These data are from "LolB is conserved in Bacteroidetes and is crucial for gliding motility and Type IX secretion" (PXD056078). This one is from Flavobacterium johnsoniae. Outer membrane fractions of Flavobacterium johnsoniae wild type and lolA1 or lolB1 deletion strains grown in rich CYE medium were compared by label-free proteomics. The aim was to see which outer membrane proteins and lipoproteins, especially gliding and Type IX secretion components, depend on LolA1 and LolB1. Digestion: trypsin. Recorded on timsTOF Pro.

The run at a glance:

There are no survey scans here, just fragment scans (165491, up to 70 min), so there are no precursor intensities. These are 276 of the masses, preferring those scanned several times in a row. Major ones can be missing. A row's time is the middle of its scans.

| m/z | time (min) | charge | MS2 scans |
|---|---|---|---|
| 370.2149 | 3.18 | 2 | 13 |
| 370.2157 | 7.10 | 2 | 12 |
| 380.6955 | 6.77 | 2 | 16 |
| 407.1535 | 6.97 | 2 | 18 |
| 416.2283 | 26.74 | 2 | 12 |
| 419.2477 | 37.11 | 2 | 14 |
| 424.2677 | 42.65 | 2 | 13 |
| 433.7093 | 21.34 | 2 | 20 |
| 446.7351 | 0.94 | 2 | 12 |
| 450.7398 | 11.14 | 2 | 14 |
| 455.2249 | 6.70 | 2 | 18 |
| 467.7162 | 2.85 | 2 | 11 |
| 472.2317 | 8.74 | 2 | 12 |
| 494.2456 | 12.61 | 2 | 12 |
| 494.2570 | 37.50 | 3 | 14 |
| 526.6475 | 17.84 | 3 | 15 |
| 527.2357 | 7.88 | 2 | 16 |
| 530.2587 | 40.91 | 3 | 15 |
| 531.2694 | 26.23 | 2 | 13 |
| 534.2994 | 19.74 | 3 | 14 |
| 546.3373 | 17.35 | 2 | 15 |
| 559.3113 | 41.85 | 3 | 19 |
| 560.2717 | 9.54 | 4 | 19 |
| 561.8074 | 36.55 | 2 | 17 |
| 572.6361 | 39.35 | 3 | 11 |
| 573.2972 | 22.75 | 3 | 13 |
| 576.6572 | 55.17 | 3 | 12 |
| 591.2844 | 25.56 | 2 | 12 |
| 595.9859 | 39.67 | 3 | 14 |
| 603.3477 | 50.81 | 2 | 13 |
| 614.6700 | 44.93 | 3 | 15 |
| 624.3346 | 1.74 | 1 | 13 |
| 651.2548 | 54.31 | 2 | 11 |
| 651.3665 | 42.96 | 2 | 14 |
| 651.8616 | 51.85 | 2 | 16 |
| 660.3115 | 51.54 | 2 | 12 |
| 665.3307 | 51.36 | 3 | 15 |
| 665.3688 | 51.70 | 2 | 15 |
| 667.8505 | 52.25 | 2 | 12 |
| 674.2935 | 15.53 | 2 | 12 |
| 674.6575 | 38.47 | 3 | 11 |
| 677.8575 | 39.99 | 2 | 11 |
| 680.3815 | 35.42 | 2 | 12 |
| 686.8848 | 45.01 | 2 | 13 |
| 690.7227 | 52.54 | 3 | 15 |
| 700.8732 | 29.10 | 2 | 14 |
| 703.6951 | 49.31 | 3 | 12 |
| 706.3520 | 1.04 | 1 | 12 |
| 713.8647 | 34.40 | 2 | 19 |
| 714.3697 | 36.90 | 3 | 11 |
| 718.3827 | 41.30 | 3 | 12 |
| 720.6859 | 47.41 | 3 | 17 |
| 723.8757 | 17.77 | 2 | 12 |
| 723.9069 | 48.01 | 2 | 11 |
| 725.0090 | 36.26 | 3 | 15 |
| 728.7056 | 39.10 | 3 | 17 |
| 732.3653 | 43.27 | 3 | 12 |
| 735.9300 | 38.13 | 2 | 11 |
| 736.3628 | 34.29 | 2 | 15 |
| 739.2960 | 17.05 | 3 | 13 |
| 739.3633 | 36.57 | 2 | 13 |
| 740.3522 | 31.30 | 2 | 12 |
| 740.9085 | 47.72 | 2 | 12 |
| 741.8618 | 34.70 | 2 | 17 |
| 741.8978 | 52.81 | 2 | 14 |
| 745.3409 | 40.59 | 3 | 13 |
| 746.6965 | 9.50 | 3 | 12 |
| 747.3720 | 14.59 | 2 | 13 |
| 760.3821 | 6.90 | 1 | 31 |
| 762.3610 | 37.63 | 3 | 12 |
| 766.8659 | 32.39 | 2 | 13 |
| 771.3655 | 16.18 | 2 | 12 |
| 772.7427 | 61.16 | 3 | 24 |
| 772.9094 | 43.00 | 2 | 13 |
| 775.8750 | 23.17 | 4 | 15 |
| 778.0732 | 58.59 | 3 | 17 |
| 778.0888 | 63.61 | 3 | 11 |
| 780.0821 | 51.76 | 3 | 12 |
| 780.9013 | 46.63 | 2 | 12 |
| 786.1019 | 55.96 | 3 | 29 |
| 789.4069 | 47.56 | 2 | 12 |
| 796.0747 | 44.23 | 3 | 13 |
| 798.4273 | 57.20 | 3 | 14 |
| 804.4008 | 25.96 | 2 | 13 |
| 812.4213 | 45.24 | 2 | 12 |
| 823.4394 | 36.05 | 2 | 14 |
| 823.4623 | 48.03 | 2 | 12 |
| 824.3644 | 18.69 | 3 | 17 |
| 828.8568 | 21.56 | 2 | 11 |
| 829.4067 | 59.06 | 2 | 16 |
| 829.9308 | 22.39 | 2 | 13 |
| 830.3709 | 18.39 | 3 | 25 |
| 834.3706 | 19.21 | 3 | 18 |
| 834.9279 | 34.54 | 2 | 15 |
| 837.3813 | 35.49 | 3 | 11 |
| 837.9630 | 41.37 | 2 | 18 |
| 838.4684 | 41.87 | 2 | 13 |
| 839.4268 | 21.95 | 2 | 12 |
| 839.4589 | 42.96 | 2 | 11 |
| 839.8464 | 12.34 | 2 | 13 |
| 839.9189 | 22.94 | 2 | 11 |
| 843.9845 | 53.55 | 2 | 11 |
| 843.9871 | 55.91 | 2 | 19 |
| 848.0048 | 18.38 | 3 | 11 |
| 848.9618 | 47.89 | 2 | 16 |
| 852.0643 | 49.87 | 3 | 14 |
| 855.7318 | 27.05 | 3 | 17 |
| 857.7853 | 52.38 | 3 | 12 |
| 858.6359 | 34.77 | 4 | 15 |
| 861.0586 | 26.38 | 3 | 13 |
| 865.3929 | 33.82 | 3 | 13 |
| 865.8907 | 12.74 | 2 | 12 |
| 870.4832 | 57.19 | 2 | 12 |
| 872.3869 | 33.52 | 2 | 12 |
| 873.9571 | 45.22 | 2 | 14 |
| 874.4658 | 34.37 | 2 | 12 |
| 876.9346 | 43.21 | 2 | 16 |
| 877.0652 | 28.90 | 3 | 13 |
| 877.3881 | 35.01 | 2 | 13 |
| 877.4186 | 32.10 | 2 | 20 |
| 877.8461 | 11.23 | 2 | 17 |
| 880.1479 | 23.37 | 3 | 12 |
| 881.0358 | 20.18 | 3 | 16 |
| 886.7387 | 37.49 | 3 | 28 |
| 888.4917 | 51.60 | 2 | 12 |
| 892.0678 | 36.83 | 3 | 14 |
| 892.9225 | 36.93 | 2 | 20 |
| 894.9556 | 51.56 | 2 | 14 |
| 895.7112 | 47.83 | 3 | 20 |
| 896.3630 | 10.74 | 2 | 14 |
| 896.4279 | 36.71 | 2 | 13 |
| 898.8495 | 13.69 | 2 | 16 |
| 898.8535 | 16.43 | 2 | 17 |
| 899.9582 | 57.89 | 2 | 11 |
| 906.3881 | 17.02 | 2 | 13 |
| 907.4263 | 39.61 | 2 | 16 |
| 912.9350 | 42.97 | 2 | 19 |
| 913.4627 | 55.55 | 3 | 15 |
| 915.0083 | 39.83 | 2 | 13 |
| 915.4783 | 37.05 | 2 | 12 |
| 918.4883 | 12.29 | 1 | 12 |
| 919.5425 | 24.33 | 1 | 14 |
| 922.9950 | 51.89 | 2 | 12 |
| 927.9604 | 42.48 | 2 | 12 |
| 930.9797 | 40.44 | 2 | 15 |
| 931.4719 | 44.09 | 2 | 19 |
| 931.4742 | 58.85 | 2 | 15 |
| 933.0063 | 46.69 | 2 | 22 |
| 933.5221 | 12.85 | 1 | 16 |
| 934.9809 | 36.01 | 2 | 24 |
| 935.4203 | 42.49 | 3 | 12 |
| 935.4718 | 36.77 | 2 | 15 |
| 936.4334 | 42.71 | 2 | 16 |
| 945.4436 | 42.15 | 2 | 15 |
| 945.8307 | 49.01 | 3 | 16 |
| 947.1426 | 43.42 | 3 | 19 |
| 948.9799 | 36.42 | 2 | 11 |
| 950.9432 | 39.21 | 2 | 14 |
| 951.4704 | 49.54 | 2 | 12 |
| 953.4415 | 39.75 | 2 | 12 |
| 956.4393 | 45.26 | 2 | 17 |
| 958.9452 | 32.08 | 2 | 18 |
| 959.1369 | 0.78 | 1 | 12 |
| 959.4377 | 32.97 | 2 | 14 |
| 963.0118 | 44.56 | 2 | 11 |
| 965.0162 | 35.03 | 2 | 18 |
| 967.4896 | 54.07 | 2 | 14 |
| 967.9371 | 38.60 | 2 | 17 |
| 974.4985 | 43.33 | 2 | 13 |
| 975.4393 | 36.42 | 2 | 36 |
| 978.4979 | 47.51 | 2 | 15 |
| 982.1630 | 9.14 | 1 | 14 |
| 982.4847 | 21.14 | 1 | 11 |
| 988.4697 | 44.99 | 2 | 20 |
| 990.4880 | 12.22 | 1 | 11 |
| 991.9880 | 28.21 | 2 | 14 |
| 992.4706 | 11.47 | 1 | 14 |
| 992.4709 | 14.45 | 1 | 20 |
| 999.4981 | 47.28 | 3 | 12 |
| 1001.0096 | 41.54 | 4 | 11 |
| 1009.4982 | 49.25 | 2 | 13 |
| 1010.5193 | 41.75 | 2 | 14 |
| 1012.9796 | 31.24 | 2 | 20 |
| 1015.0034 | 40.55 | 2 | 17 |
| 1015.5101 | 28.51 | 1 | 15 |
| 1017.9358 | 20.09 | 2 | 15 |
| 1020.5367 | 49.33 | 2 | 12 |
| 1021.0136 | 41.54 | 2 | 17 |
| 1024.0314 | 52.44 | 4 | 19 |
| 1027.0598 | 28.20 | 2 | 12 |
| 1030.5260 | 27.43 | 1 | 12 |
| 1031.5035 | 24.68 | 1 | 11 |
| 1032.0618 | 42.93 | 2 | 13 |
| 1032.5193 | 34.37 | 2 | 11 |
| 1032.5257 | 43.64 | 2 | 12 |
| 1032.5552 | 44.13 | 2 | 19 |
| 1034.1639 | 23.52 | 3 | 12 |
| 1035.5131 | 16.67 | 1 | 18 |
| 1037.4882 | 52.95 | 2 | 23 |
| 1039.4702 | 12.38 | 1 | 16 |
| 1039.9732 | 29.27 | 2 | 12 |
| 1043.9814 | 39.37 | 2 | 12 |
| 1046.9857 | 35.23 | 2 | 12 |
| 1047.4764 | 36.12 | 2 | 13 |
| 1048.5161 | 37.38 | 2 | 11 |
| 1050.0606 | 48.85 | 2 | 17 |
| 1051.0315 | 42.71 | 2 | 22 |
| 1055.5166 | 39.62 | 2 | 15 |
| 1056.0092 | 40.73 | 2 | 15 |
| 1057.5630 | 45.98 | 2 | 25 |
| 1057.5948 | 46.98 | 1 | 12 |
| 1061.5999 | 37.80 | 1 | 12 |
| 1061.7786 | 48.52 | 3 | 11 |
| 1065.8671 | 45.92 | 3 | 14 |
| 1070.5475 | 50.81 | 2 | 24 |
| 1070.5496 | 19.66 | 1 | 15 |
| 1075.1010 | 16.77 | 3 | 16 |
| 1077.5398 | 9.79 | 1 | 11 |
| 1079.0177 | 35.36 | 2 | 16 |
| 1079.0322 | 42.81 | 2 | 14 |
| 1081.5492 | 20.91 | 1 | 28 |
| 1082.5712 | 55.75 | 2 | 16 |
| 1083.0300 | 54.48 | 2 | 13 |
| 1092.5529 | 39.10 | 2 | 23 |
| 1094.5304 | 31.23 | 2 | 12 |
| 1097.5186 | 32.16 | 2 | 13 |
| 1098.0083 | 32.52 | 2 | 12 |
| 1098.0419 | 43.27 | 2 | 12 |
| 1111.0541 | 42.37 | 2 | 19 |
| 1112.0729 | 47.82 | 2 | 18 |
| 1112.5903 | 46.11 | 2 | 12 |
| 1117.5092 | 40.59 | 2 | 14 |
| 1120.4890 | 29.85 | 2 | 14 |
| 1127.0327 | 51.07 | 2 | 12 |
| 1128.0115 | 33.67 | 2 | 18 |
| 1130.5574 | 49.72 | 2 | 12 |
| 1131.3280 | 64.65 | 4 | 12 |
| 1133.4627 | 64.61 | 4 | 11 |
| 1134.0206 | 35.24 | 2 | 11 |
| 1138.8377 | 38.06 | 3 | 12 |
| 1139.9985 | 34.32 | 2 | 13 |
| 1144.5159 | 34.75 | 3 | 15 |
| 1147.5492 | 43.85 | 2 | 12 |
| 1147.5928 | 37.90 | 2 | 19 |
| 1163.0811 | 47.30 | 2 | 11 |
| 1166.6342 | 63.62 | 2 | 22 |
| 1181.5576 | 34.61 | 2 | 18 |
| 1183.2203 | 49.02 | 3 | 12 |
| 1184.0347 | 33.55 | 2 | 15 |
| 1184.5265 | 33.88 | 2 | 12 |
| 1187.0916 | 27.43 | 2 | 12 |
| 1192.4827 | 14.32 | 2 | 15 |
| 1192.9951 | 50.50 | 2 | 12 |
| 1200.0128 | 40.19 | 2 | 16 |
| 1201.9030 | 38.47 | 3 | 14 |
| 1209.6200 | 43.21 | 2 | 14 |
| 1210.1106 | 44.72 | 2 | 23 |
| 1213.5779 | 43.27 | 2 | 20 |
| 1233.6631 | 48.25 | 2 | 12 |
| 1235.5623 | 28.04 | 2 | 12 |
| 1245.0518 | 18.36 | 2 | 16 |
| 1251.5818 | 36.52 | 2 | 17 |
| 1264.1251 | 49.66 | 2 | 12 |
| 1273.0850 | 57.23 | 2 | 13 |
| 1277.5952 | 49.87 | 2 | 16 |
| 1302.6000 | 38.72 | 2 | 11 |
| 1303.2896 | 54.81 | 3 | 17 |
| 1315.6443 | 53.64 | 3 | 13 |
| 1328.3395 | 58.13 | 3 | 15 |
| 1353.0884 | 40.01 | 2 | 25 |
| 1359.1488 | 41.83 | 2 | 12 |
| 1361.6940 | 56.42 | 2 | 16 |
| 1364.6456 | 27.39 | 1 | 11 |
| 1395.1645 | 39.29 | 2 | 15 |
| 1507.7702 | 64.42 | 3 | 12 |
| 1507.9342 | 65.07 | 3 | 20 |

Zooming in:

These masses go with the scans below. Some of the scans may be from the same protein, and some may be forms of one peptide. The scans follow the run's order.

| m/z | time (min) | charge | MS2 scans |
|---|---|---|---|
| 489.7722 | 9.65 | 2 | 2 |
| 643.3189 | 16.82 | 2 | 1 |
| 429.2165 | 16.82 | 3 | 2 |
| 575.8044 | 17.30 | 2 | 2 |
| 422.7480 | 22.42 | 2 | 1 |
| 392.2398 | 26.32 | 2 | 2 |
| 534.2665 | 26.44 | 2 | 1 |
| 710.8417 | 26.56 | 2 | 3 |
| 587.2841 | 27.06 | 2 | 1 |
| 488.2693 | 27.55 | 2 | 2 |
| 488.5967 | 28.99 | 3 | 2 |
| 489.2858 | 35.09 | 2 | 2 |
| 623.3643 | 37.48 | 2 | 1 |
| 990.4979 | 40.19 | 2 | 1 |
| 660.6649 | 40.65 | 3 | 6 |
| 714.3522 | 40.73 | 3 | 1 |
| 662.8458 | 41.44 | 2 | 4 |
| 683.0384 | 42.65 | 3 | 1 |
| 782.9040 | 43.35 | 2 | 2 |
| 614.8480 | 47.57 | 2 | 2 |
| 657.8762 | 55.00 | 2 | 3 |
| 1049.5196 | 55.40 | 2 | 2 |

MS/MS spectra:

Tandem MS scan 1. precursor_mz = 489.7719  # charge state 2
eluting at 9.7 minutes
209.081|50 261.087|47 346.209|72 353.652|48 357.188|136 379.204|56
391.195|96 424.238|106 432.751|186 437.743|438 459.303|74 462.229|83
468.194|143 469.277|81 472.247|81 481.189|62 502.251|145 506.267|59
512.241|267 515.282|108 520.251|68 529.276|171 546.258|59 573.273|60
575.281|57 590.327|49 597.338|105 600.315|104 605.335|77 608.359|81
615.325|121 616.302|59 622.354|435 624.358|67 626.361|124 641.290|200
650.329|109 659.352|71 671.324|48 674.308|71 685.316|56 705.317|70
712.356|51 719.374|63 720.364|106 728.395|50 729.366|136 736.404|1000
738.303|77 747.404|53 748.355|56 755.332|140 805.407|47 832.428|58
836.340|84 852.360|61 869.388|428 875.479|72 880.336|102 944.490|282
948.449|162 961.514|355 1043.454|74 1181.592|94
Possible sequences: {"NKNYLAQK": 0.99}
Source protein: Murein L,D-transpeptidase YcbB/YkuD (SAMN05444388_102545, A0A1M5JI62)
Marked peaks: 346.209 -> y3, 357.188 -> b3, 391.195 -> internal-NYL, 424.238 -> y7-NH3 2+, 432.751 -> y7 2+, 520.251 -> b4, 605.335 -> y5-NH3, 615.325 -> b5-H2O, 616.302 -> b5-NH3, 622.354 -> y5, 719.374 -> y6-NH3, 736.404 -> y6, 832.428 -> b7

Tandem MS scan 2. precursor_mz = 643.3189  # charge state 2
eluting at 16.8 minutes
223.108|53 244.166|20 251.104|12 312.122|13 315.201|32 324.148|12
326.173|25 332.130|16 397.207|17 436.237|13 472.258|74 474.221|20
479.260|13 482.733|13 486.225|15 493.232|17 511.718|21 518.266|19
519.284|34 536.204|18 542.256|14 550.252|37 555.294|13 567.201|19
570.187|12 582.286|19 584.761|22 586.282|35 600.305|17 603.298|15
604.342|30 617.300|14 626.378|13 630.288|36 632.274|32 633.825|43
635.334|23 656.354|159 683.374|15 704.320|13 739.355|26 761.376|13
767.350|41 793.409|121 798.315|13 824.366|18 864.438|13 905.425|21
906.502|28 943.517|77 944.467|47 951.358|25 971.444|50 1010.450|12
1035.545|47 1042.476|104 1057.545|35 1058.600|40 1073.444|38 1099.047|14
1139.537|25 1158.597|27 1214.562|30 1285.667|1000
Possible sequences: {"SYELHHGFAPK": 0.99}
Source protein: Murein L,D-transpeptidase YcbB/YkuD (SAMN05444388_102545, A0A1M5JI62)
Marked peaks: 223.108 -> a2, 244.166 -> y2, 251.104 -> b2, 315.201 -> y3, 397.207 -> y7 2+, 486.225 -> b8 2+, 493.232 -> b4, 518.266 -> y9 2+, 519.284 -> y5, 630.288 -> b5, 656.354 -> y6, 739.355 -> a6, 767.350 -> b6, 793.409 -> y7, 824.366 -> b7, 906.502 -> y8, 971.444 -> b8, 1035.545 -> y9, 1042.476 -> b9, 1139.537 -> b10

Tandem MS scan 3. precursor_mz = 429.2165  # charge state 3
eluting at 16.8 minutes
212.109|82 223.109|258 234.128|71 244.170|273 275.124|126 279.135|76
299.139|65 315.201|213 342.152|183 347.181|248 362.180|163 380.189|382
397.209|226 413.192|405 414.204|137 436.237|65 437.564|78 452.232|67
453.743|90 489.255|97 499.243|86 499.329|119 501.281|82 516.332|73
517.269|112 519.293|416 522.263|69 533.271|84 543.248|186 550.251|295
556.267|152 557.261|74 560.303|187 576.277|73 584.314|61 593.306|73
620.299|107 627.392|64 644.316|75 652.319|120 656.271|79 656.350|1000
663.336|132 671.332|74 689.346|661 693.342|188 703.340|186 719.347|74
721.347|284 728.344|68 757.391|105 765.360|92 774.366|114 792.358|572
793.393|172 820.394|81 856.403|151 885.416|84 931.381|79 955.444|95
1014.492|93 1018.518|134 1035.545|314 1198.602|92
The same neutral mass as scan 2, at another charge and at about the same time. The peaks in common include scan 2's y2, y3, y5, y6, y7 2+ and y9.
Possible sequences: {"SYELHHGFAPK": 0.99}
Source protein: Murein L,D-transpeptidase YcbB/YkuD (SAMN05444388_102545, A0A1M5JI62)
Marked peaks: 223.109 -> a2, 244.170 -> y2, 315.201 -> y3, 397.209 -> y7 2+, 413.192 -> internal-HGFA, 453.743 -> y8 2+, 519.293 -> y5, 656.350 -> y6, 1018.518 -> y9-NH3, 1035.545 -> y9, 1198.602 -> y10

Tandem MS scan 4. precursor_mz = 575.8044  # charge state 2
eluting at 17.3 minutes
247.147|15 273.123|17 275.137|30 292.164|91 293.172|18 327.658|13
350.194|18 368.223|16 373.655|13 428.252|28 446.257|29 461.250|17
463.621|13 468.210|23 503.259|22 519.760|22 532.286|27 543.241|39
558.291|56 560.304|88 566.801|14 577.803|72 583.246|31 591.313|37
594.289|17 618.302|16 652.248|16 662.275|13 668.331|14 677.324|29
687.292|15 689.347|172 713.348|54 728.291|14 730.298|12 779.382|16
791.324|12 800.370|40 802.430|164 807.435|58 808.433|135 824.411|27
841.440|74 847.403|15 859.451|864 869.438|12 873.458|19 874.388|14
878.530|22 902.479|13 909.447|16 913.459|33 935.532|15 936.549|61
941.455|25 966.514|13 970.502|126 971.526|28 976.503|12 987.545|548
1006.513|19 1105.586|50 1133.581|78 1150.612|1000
Possible sequences: {"YKGLENEGLK": 0.90}
Source protein: Murein L,D-transpeptidase YcbB/YkuD (SAMN05444388_102545, A0A1M5JI62)
Marked peaks: 275.137 -> b2-NH3, 292.164 -> b2, 428.252 -> y4-H2O, 446.257 -> y4, 560.304 -> y5, 566.801 -> parent-H2O 2+, 591.313 -> b5, 689.347 -> y6, 802.430 -> y7, 841.440 -> y8-H2O, 859.451 -> y8, 874.388 -> b8-NH3, 987.545 -> y9, 1150.612 -> parent

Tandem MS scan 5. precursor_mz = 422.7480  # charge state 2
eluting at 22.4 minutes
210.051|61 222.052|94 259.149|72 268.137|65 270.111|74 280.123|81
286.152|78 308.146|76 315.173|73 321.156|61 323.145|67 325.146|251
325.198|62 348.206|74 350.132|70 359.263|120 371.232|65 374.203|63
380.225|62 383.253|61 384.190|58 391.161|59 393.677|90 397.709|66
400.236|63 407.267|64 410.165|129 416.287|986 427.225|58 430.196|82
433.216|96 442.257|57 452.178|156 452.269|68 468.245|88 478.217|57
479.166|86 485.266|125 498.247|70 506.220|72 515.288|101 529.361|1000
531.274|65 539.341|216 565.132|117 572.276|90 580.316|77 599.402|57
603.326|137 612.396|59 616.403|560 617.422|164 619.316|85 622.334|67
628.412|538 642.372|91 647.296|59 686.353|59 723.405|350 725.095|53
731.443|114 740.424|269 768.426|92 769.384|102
Possible sequences: {"NNSLGLVK": 0.98}
Source protein: Murein L,D-transpeptidase YcbB/YkuD (SAMN05444388_102545, A0A1M5JI62)
Marked peaks: 359.263 -> y3, 371.232 -> internal-SLGL, 416.287 -> y4, 529.361 -> y5, 616.403 -> y6

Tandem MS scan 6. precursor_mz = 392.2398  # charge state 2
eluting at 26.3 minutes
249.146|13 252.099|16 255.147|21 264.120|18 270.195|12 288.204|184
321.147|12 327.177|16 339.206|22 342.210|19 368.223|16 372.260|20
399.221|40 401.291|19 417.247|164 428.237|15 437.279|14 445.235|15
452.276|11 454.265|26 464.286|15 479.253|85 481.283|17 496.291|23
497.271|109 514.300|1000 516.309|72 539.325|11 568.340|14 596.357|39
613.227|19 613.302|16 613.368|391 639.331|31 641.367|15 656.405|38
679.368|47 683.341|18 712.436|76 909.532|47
Possible sequences: {"AVVPELR": 0.99}
Source protein: Murein L,D-transpeptidase YcbB/YkuD (SAMN05444388_102545, A0A1M5JI62)
Marked peaks: 270.195 -> y2-H2O, 288.204 -> y2, 417.247 -> y3, 496.291 -> y4-H2O, 497.271 -> y4-NH3, 514.300 -> y4, 613.368 -> y5, 712.436 -> y6

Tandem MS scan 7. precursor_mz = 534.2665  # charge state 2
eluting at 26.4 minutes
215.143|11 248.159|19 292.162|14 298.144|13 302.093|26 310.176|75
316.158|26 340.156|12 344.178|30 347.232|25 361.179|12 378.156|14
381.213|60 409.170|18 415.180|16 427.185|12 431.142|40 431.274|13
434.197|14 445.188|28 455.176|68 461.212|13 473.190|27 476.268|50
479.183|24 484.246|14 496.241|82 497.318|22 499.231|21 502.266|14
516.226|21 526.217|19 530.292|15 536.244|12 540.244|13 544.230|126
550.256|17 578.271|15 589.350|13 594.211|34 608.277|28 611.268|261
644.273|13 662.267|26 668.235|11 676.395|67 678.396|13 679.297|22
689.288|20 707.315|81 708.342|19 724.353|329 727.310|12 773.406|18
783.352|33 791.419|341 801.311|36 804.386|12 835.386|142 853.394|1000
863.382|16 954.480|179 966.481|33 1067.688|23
Possible sequences: {"TIEIDDAYK": 0.99}
Source protein: Murein L,D-transpeptidase YcbB/YkuD (SAMN05444388_102545, A0A1M5JI62)
Marked peaks: 215.143 -> b2, 310.176 -> y2, 344.178 -> b3, 381.213 -> y3, 415.180 -> internal-IDDA, 473.190 -> internal-EIDD, 496.241 -> y4, 611.268 -> y5, 724.353 -> y6, 835.386 -> y7-H2O, 853.394 -> y7, 966.481 -> y8

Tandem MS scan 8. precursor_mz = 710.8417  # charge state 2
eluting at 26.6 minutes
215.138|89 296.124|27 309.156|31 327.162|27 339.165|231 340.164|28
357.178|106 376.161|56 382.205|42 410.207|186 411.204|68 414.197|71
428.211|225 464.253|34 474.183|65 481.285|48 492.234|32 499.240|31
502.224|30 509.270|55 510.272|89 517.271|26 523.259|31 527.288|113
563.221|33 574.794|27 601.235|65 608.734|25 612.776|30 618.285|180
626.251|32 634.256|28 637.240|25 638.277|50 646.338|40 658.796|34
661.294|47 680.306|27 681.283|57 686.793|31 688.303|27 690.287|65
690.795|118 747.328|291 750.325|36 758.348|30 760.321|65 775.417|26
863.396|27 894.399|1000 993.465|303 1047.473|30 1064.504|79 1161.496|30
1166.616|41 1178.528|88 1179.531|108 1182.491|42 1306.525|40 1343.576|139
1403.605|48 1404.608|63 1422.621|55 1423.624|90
Possible sequences: {"EINAVFEGNADNK": 0.99}
Source protein: Murein L,D-transpeptidase YcbB/YkuD (SAMN05444388_102545, A0A1M5JI62)
Marked peaks: 215.138 -> a2, 339.165 -> b3-H2O, 357.178 -> b3, 410.207 -> b4-H2O, 428.211 -> b4, 509.270 -> b5-H2O, 527.288 -> b5, 618.285 -> y6, 747.328 -> y7, 894.399 -> y8, 993.465 -> y9, 1047.473 -> y10-NH3, 1064.504 -> y10

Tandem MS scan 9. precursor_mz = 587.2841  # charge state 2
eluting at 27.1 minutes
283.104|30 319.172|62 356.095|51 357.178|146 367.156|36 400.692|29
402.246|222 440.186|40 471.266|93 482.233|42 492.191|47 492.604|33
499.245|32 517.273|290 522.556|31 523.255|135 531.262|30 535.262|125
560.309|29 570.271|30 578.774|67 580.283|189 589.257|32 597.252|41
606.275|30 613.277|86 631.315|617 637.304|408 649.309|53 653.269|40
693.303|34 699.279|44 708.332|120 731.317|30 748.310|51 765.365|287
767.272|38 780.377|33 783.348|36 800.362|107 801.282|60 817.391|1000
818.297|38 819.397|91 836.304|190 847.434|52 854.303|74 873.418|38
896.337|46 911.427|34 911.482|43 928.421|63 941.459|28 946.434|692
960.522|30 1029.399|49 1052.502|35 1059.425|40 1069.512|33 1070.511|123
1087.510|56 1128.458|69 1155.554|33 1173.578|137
Possible sequences: {"NLEWNN[Deamidated]GAVR": 0.99}
Source protein: Murein L,D-transpeptidase YcbB/YkuD (SAMN05444388_102545, A0A1M5JI62)
Marked peaks: 357.178 -> b3, 400.692 -> y7-NH3 2+, 402.246 -> y4, 517.273 -> y5, 578.774 -> parent-NH3 2+, 631.315 -> y6, 800.362 -> y7-NH3, 817.391 -> y7, 928.421 -> y8-H2O, 946.434 -> y8

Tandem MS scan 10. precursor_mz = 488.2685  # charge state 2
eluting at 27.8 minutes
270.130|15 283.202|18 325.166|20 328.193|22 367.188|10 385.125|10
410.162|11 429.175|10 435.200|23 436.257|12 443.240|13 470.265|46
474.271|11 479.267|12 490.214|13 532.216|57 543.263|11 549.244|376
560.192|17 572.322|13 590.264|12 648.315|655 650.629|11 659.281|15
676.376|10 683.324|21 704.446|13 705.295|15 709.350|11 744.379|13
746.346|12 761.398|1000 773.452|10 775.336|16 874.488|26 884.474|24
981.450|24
Possible sequences: {"TIIVNMER": 0.99}
Source protein: Murein L,D-transpeptidase YcbB/YkuD (SAMN05444388_102545, A0A1M5JI62)
Marked peaks: 435.200 -> y3, 479.267 -> parent-H2O 2+, 532.216 -> y4-NH3, 549.244 -> y4, 648.315 -> y5, 744.379 -> y6-NH3, 761.398 -> y6, 874.488 -> y7

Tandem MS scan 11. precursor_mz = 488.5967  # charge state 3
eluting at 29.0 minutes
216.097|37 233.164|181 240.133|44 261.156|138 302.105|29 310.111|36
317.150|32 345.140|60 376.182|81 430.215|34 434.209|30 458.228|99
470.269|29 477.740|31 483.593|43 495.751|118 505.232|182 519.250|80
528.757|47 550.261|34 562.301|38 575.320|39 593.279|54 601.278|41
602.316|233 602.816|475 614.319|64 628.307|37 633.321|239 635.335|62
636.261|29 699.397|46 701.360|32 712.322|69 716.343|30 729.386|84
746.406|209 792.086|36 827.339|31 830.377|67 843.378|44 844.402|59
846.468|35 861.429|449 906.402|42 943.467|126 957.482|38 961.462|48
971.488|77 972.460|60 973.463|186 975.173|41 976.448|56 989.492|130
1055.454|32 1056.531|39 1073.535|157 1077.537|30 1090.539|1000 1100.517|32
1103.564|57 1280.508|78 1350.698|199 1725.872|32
Possible sequences: {"LFITQDIKEDNK": 0.99}
Source protein: Murein L,D-transpeptidase YcbB/YkuD (SAMN05444388_102545, A0A1M5JI62)
Marked peaks: 233.164 -> a2, 261.156 -> b2, 345.140 -> internal-TQD, 376.182 -> y3, 458.228 -> internal-ITQD, 505.232 -> y4, 602.316 -> b10 2+, 633.321 -> y5, 701.360 -> b6-NH3, 729.386 -> y6-NH3, 746.406 -> y6, 844.402 -> y7-NH3, 861.429 -> y7, 971.488 -> y8-H2O, 972.460 -> y8-NH3, 989.492 -> y8, 1090.539 -> y9, 1350.698 -> y11

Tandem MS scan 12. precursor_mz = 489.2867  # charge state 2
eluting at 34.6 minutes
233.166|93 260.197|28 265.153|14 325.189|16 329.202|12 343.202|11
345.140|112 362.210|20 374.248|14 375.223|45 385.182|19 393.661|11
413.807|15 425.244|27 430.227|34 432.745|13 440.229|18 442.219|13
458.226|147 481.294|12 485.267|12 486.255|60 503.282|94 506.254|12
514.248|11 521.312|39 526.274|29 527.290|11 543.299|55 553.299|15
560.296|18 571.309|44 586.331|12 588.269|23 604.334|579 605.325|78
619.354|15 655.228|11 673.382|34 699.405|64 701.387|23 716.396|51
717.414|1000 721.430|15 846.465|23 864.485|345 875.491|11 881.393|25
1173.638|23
Against scan 11, the neutral mass is about 486.21 Da lighter. Shifted by that mass: scan 11's y6 to 260.197 (y2 here), y7 to 375.223 (y3 here), y8 to 503.282 (y4 here), y9 to 604.334 (y5 here), y11 to 864.485 (y7 here).
Possible sequences: {"LFITQDIK": 0.99}
Source protein: Murein L,D-transpeptidase YcbB/YkuD (SAMN05444388_102545, A0A1M5JI62)
Marked peaks: 233.166 -> a2, 260.197 -> y2, 345.140 -> internal-TQD, 362.210 -> internal-FIT, 374.248 -> b3, 375.223 -> y3, 432.745 -> y7 2+, 458.226 -> internal-ITQD, 485.267 -> y4-H2O, 486.255 -> y4-NH3, 503.282 -> y4, 586.331 -> b5-NH3, 604.334 -> y5, 699.405 -> y6-H2O, 717.414 -> y6, 846.465 -> y7-H2O, 864.485 -> y7

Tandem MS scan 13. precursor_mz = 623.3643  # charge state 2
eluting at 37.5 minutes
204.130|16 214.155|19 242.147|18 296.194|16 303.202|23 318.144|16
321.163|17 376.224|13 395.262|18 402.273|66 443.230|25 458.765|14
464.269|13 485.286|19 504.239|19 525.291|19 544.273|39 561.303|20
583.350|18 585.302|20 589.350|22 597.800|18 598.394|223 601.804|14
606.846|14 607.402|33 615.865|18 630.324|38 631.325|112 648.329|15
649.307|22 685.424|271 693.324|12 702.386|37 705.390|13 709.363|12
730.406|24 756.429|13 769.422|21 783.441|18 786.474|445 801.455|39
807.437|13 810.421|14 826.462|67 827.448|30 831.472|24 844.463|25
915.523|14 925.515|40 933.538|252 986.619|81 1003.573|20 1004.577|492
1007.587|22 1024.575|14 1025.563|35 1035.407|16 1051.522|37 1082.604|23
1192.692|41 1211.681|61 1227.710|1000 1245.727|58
Possible sequences: {"QIAFTSPVVVGK": 0.99}
Source protein: Murein L,D-transpeptidase YcbB/YkuD (SAMN05444388_102545, A0A1M5JI62)
Marked peaks: 214.155 -> a2, 242.147 -> b2, 296.194 -> internal-PVV, 303.202 -> y3, 395.262 -> internal-PVVV, 402.273 -> y4, 443.230 -> b4-NH3, 458.765 -> y9-NH3 2+, 544.273 -> b5-NH3, 561.303 -> b5, 598.394 -> y6, 630.324 -> b6-H2O, 648.329 -> b6, 685.424 -> y7, 786.474 -> y8, 844.463 -> b8, 915.523 -> y9-H2O, 925.515 -> b9-H2O, 933.538 -> y9, 1004.577 -> y10, 1024.575 -> b10-H2O, 1025.563 -> b10-NH3, 1082.604 -> b11-NH3, 1245.727 -> parent

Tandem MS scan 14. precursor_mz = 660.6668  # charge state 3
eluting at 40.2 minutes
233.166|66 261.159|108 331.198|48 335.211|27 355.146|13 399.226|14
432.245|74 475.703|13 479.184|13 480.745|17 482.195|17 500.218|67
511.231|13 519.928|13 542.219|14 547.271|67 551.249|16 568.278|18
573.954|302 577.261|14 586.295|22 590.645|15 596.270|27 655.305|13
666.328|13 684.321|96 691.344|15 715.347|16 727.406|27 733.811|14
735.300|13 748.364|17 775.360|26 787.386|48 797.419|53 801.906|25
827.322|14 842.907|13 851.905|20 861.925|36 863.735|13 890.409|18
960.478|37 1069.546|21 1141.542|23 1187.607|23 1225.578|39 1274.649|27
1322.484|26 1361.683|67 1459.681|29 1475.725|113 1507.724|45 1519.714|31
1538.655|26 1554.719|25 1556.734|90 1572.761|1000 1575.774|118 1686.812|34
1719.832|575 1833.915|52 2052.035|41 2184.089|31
Possible sequences: {"FLFPNSSNIYLHDTPSK": 0.99}
Source protein: Murein L,D-transpeptidase YcbB/YkuD (SAMN05444388_102545, A0A1M5JI62)
Marked peaks: 233.166 -> a2, 261.159 -> b2, 331.198 -> y3, 432.245 -> y4, 480.745 -> y8 2+, 547.271 -> y5, 573.954 -> y15 3+, 666.328 -> y6-H2O, 684.321 -> y6, 797.419 -> y7, 851.905 -> y15-NH3 2+, 890.409 -> b8-NH3, 960.478 -> y8, 1187.607 -> y10, 1274.649 -> y11, 1361.683 -> y12, 1475.725 -> y13, 1572.761 -> y14, 1719.832 -> y15, 1833.915 -> b16

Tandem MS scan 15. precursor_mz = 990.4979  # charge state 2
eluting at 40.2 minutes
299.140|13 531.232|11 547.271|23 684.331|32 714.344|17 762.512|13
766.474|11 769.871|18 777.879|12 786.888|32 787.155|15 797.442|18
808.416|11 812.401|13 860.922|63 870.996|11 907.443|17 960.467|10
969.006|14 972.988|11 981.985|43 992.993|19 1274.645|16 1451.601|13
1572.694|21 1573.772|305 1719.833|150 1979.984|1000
Same neutral mass as scan 14, in a different charge state and at about the same time. The peaks in common include scan 14's y5, y6, y8, y11 and y15.
Possible sequences: {"FLFPNSSNIYLHDTPSK": 0.90}
Source protein: Murein L,D-transpeptidase YcbB/YkuD (SAMN05444388_102545, A0A1M5JI62)
Marked peaks: 547.271 -> y5, 684.331 -> y6, 777.879 -> y14-H2O 2+, 786.888 -> y14 2+, 907.443 -> b8, 960.467 -> y8, 981.985 -> parent-NH3 2+, 1274.645 -> y11, 1719.833 -> y15, 1979.984 -> parent

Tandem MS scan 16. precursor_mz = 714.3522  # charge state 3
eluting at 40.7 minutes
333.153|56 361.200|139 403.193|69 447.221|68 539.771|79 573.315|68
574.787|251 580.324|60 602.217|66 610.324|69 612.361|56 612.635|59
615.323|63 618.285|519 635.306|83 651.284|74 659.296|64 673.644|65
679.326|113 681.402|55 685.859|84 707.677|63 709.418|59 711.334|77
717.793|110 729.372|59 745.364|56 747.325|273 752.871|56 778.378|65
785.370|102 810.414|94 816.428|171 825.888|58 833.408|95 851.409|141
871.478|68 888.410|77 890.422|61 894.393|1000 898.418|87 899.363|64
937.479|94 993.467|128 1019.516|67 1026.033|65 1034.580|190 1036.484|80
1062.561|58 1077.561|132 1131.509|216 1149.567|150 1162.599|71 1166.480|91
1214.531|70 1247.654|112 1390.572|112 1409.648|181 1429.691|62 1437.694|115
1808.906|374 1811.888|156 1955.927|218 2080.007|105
Against scan 8, this peptide measures about 720.37 Da heavier. The peaks in common include scan 8's y6, y7, y8 and y9. Moved by the same mass: scan 8's b5 to 1247.654 (b11 here).
Possible sequences: {"ANFPYKEINAVFEGNADNK": 0.90}
Source protein: Murein L,D-transpeptidase YcbB/YkuD (SAMN05444388_102545, A0A1M5JI62)
Marked peaks: 333.153 -> b3, 447.221 -> y4, 574.787 -> b10 2+, 615.323 -> b11-H2O 2+, 618.285 -> y6, 747.325 -> y7, 894.393 -> y8, 993.467 -> y9, 1247.654 -> b11, 1808.906 -> y16, 1955.927 -> y17

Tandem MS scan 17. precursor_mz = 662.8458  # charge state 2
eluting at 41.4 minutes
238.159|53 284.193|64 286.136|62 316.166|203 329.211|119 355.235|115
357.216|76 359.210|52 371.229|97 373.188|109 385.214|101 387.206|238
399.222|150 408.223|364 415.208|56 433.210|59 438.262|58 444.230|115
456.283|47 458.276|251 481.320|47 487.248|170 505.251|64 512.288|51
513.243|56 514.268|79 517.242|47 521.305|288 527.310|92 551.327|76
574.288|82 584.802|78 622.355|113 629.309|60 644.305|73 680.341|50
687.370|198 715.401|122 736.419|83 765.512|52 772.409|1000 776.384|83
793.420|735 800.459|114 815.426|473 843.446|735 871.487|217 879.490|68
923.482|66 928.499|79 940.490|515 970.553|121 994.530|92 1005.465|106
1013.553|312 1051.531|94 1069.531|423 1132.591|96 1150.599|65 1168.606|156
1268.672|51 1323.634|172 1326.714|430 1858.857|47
Possible sequences: {"GVVEFGNTLFNK": 0.99}
Source protein: Murein L,D-transpeptidase YcbB/YkuD (SAMN05444388_102545, A0A1M5JI62)
Marked peaks: 238.159 -> b3-H2O, 357.216 -> a4, 385.214 -> b4, 408.223 -> y3, 433.210 -> internal-VEFG, 514.268 -> b5-H2O, 521.305 -> y4, 584.802 -> y10 2+, 622.355 -> y5, 776.384 -> y7-NH3, 793.420 -> y7, 940.490 -> y8, 1051.531 -> y9-H2O, 1069.531 -> y9, 1150.599 -> y10-H2O, 1168.606 -> y10

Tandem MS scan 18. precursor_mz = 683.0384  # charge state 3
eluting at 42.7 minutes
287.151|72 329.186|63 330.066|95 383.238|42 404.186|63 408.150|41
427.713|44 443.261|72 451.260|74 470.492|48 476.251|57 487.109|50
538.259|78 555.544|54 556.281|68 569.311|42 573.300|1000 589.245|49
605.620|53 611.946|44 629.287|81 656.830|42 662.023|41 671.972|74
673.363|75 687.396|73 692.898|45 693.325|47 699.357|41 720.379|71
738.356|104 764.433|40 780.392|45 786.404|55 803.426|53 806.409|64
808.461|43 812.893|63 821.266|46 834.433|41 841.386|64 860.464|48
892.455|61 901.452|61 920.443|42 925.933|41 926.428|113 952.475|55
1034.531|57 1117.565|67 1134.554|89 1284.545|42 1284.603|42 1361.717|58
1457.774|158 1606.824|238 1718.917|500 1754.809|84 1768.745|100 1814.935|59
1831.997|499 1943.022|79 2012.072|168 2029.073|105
Possible sequences: {"NTILPEHITDLNIPVSDR": 0.90}
Source protein: Murein L,D-transpeptidase YcbB/YkuD (SAMN05444388_102545, A0A1M5JI62)
Marked peaks: 287.151 -> y5 2+, 329.186 -> b3, 476.251 -> y4, 556.281 -> y5-NH3, 573.300 -> y5, 693.325 -> internal-PEHITD, 803.426 -> y14 2+, 1117.565 -> b10-NH3, 1361.717 -> b12, 1457.774 -> b13-NH3, 1718.917 -> y15, 1814.935 -> y16-NH3, 1831.997 -> y16

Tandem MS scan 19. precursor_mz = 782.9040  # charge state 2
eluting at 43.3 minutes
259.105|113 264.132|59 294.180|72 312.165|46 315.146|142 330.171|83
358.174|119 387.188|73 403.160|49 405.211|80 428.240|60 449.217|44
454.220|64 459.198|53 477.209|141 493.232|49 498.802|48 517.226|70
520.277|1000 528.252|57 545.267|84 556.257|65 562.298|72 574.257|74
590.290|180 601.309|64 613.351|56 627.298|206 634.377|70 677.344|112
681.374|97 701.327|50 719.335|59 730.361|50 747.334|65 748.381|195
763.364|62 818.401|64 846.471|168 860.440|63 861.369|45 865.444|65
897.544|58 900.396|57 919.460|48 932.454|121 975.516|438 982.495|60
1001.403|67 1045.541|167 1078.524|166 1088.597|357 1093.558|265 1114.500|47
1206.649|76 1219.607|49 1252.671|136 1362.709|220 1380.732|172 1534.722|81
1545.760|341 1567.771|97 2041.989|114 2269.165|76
Possible sequences: {"GQQYIEVNIPEFK": 0.99}
Source protein: Murein L,D-transpeptidase YcbB/YkuD (SAMN05444388_102545, A0A1M5JI62)
Marked peaks: 294.180 -> y2, 405.211 -> y3-H2O, 449.217 -> a4, 459.198 -> b4-H2O, 477.209 -> b4, 520.277 -> y4, 562.298 -> a5, 590.290 -> b5, 701.327 -> b6-H2O, 719.335 -> b6, 818.401 -> b7, 846.471 -> y7, 932.454 -> b8, 975.516 -> y8, 1045.541 -> b9, 1088.597 -> y9, 1362.709 -> y11-NH3

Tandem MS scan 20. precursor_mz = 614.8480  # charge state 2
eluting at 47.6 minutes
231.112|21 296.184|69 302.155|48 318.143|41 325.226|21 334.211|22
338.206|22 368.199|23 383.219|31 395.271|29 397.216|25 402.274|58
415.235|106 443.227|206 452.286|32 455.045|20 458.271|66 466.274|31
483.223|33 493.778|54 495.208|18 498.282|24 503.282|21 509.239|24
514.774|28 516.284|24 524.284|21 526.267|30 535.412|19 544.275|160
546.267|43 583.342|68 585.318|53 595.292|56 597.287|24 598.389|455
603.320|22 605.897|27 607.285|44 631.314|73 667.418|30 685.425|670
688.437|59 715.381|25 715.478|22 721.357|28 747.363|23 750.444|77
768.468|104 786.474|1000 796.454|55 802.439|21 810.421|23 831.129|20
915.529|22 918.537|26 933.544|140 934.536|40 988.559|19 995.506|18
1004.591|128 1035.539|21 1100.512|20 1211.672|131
Against scan 13, this peptide measures about 17.03 Da lighter. The peaks in common include that scan's y4, y6, y7, y8, y9 and y10. Shifted by that mass: that scan's b5 to 544.275.
Possible sequences: {"[Gln->pyro-Glu]-QIAFTSPVVVGK": 0.99}
Source protein: Murein L,D-transpeptidase YcbB/YkuD (SAMN05444388_102545, A0A1M5JI62)
Marked peaks: 334.211 -> y7-H2O 2+, 402.274 -> y4, 415.235 -> a4, 443.227 -> b4, 452.286 -> internal-PVVVG, 458.271 -> y9-H2O 2+, 493.778 -> y10-H2O 2+, 516.284 -> a5, 526.267 -> b5-H2O, 544.275 -> b5, 598.389 -> y6, 631.314 -> b6, 667.418 -> y7-H2O, 685.425 -> y7, 768.468 -> y8-H2O, 786.474 -> y8, 915.529 -> y9-H2O, 933.544 -> y9, 1004.591 -> y10

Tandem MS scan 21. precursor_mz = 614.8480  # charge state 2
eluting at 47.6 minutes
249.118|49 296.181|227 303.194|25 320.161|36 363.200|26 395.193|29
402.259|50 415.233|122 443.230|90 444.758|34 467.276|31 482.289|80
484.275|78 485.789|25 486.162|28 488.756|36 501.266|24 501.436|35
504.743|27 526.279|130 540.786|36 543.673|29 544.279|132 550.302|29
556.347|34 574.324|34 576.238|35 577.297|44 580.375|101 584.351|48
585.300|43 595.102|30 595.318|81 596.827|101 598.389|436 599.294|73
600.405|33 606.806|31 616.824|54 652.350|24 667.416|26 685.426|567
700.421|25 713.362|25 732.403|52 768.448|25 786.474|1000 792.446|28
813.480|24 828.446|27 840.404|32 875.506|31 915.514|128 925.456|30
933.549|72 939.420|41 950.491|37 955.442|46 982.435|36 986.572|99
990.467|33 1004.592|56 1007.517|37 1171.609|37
Same precursor as scan 20 and at about the same time. Shared peaks include scan 20's b4, b5, y6, y7, y8 and y9.
Possible sequences: {"[Gln->pyro-Glu]-QIAFTSPVVVGK": 0.90}
Source protein: Murein L,D-transpeptidase YcbB/YkuD (SAMN05444388_102545, A0A1M5JI62)
Marked peaks: 320.161 -> internal-AFT, 415.233 -> a4, 443.230 -> b4, 467.276 -> y9 2+, 544.279 -> b5, 598.389 -> y6, 667.416 -> y7-H2O, 685.426 -> y7, 786.474 -> y8, 933.549 -> y9, 986.572 -> y10-H2O

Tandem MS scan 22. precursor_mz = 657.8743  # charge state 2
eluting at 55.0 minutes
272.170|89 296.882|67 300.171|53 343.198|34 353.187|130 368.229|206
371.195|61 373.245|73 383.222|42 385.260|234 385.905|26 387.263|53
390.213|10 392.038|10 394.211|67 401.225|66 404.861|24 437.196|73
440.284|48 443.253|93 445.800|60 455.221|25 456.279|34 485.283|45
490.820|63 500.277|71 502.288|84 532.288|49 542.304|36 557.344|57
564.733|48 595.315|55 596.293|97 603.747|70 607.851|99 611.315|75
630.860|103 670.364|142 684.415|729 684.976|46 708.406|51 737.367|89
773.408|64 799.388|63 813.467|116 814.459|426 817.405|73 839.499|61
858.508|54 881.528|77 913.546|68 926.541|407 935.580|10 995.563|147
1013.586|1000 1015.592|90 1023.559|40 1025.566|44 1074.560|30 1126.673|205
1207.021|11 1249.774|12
Possible sequences: {"TSISLEWLLPR": 0.99}
Source protein: Murein L,D-transpeptidase YcbB/YkuD (SAMN05444388_102545, A0A1M5JI62)
Marked peaks: 272.170 -> y2, 300.171 -> internal-WL, 368.229 -> y3-NH3, 371.195 -> b4-H2O, 385.260 -> y3, 443.253 -> internal-ISLE, 502.288 -> b5, 684.415 -> y5, 799.388 -> b7-H2O, 813.467 -> y6, 817.405 -> b7, 926.541 -> y7, 995.563 -> y8-H2O, 1013.586 -> y8, 1025.566 -> b9-H2O, 1126.673 -> y9

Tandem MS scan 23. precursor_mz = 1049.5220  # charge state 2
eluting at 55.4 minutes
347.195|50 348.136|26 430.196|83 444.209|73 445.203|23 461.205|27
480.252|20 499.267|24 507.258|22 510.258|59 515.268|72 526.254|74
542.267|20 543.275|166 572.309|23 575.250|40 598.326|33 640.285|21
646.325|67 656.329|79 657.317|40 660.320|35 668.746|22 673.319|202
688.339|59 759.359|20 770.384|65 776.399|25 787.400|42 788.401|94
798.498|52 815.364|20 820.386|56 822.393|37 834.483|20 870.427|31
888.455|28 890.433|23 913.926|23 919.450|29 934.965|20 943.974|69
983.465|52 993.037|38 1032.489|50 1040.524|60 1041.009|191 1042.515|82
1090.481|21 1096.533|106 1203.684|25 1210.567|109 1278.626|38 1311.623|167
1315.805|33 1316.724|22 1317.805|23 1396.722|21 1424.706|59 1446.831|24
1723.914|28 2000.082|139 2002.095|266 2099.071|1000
Possible sequences: {"VNTDLMITNLYFYYAEK": 0.99}
Source protein: Murein L,D-transpeptidase YcbB/YkuD (SAMN05444388_102545, A0A1M5JI62)
Marked peaks: 347.195 -> y3, 430.196 -> b4, 444.209 -> internal-NTDL, 461.205 -> internal-TDLM, 510.258 -> y4, 526.254 -> b5-NH3, 543.275 -> b5, 656.329 -> y10 2+, 673.319 -> y5, 770.384 -> b7-NH3, 787.400 -> b7, 820.386 -> y6, 870.427 -> b8-H2O, 888.455 -> b8, 983.465 -> y7, 1040.524 -> parent-H2O 2+, 1041.009 -> parent-NH3 2+, 1096.533 -> y8, 1210.567 -> y9, 1278.626 -> b11, 1311.623 -> y10, 1424.706 -> y11

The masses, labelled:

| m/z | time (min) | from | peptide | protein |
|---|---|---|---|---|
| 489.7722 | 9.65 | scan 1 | NKNYLAQK | Murein L,D-transpeptidase YcbB/YkuD (A0A1M5JI62) |
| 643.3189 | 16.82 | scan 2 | SYELHHGFAPK | Murein L,D-transpeptidase YcbB/YkuD (A0A1M5JI62) |
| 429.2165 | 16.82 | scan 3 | SYELHHGFAPK | Murein L,D-transpeptidase YcbB/YkuD (A0A1M5JI62) |
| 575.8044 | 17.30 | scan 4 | YKGLENEGLK | Murein L,D-transpeptidase YcbB/YkuD (A0A1M5JI62) |
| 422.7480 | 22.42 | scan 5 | NNSLGLVK | Murein L,D-transpeptidase YcbB/YkuD (A0A1M5JI62) |
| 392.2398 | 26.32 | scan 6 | AVVPELR | Murein L,D-transpeptidase YcbB/YkuD (A0A1M5JI62) |
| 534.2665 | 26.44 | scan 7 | TIEIDDAYK | Murein L,D-transpeptidase YcbB/YkuD (A0A1M5JI62) |
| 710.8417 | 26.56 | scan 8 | EINAVFEGNADNK | Murein L,D-transpeptidase YcbB/YkuD (A0A1M5JI62) |
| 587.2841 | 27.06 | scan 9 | NLEWNN[Deamidated]GAVR | Murein L,D-transpeptidase YcbB/YkuD (A0A1M5JI62) |
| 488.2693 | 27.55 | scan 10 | TIIVNMER | Murein L,D-transpeptidase YcbB/YkuD (A0A1M5JI62) |
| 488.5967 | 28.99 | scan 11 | LFITQDIKEDNK | Murein L,D-transpeptidase YcbB/YkuD (A0A1M5JI62) |
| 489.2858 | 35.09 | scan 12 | LFITQDIK | Murein L,D-transpeptidase YcbB/YkuD (A0A1M5JI62) |
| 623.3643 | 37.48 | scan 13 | QIAFTSPVVVGK | Murein L,D-transpeptidase YcbB/YkuD (A0A1M5JI62) |
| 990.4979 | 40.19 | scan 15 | FLFPNSSNIYLHDTPSK | Murein L,D-transpeptidase YcbB/YkuD (A0A1M5JI62) |
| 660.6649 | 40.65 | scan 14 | FLFPNSSNIYLHDTPSK | Murein L,D-transpeptidase YcbB/YkuD (A0A1M5JI62) |
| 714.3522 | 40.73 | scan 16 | ANFPYKEINAVFEGNADNK | Murein L,D-transpeptidase YcbB/YkuD (A0A1M5JI62) |
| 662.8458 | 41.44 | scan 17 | GVVEFGNTLFNK | Murein L,D-transpeptidase YcbB/YkuD (A0A1M5JI62) |
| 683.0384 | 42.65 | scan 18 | NTILPEHITDLNIPVSDR | Murein L,D-transpeptidase YcbB/YkuD (A0A1M5JI62) |
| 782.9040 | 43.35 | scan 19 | GQQYIEVNIPEFK | Murein L,D-transpeptidase YcbB/YkuD (A0A1M5JI62) |
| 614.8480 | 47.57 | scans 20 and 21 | [Gln->pyro-Glu]-QIAFTSPVVVGK | Murein L,D-transpeptidase YcbB/YkuD (A0A1M5JI62) |
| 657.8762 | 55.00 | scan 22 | TSISLEWLLPR | Murein L,D-transpeptidase YcbB/YkuD (A0A1M5JI62) |
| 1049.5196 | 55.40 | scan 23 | VNTDLMITNLYFYYAEK | Murein L,D-transpeptidase YcbB/YkuD (A0A1M5JI62) |

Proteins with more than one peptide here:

- Scans 1, 2, 3, 4, 5, 6, 7, 8, 9, 10, 11, 12, 13, 14, 15, 16, 17, 18, 19, 20, 21, 22 and 23: 19 peptides of Murein L,D-transpeptidase YcbB/YkuD (SAMN05444388_102545, A0A1M5JI62). These scans cover residues 33-39, 82-122, 126-142, 151-161, 212-220, 238-249, 263-291, 294-301, 312-324, 332-343, 382-399 and 405-429 of its 523 residues.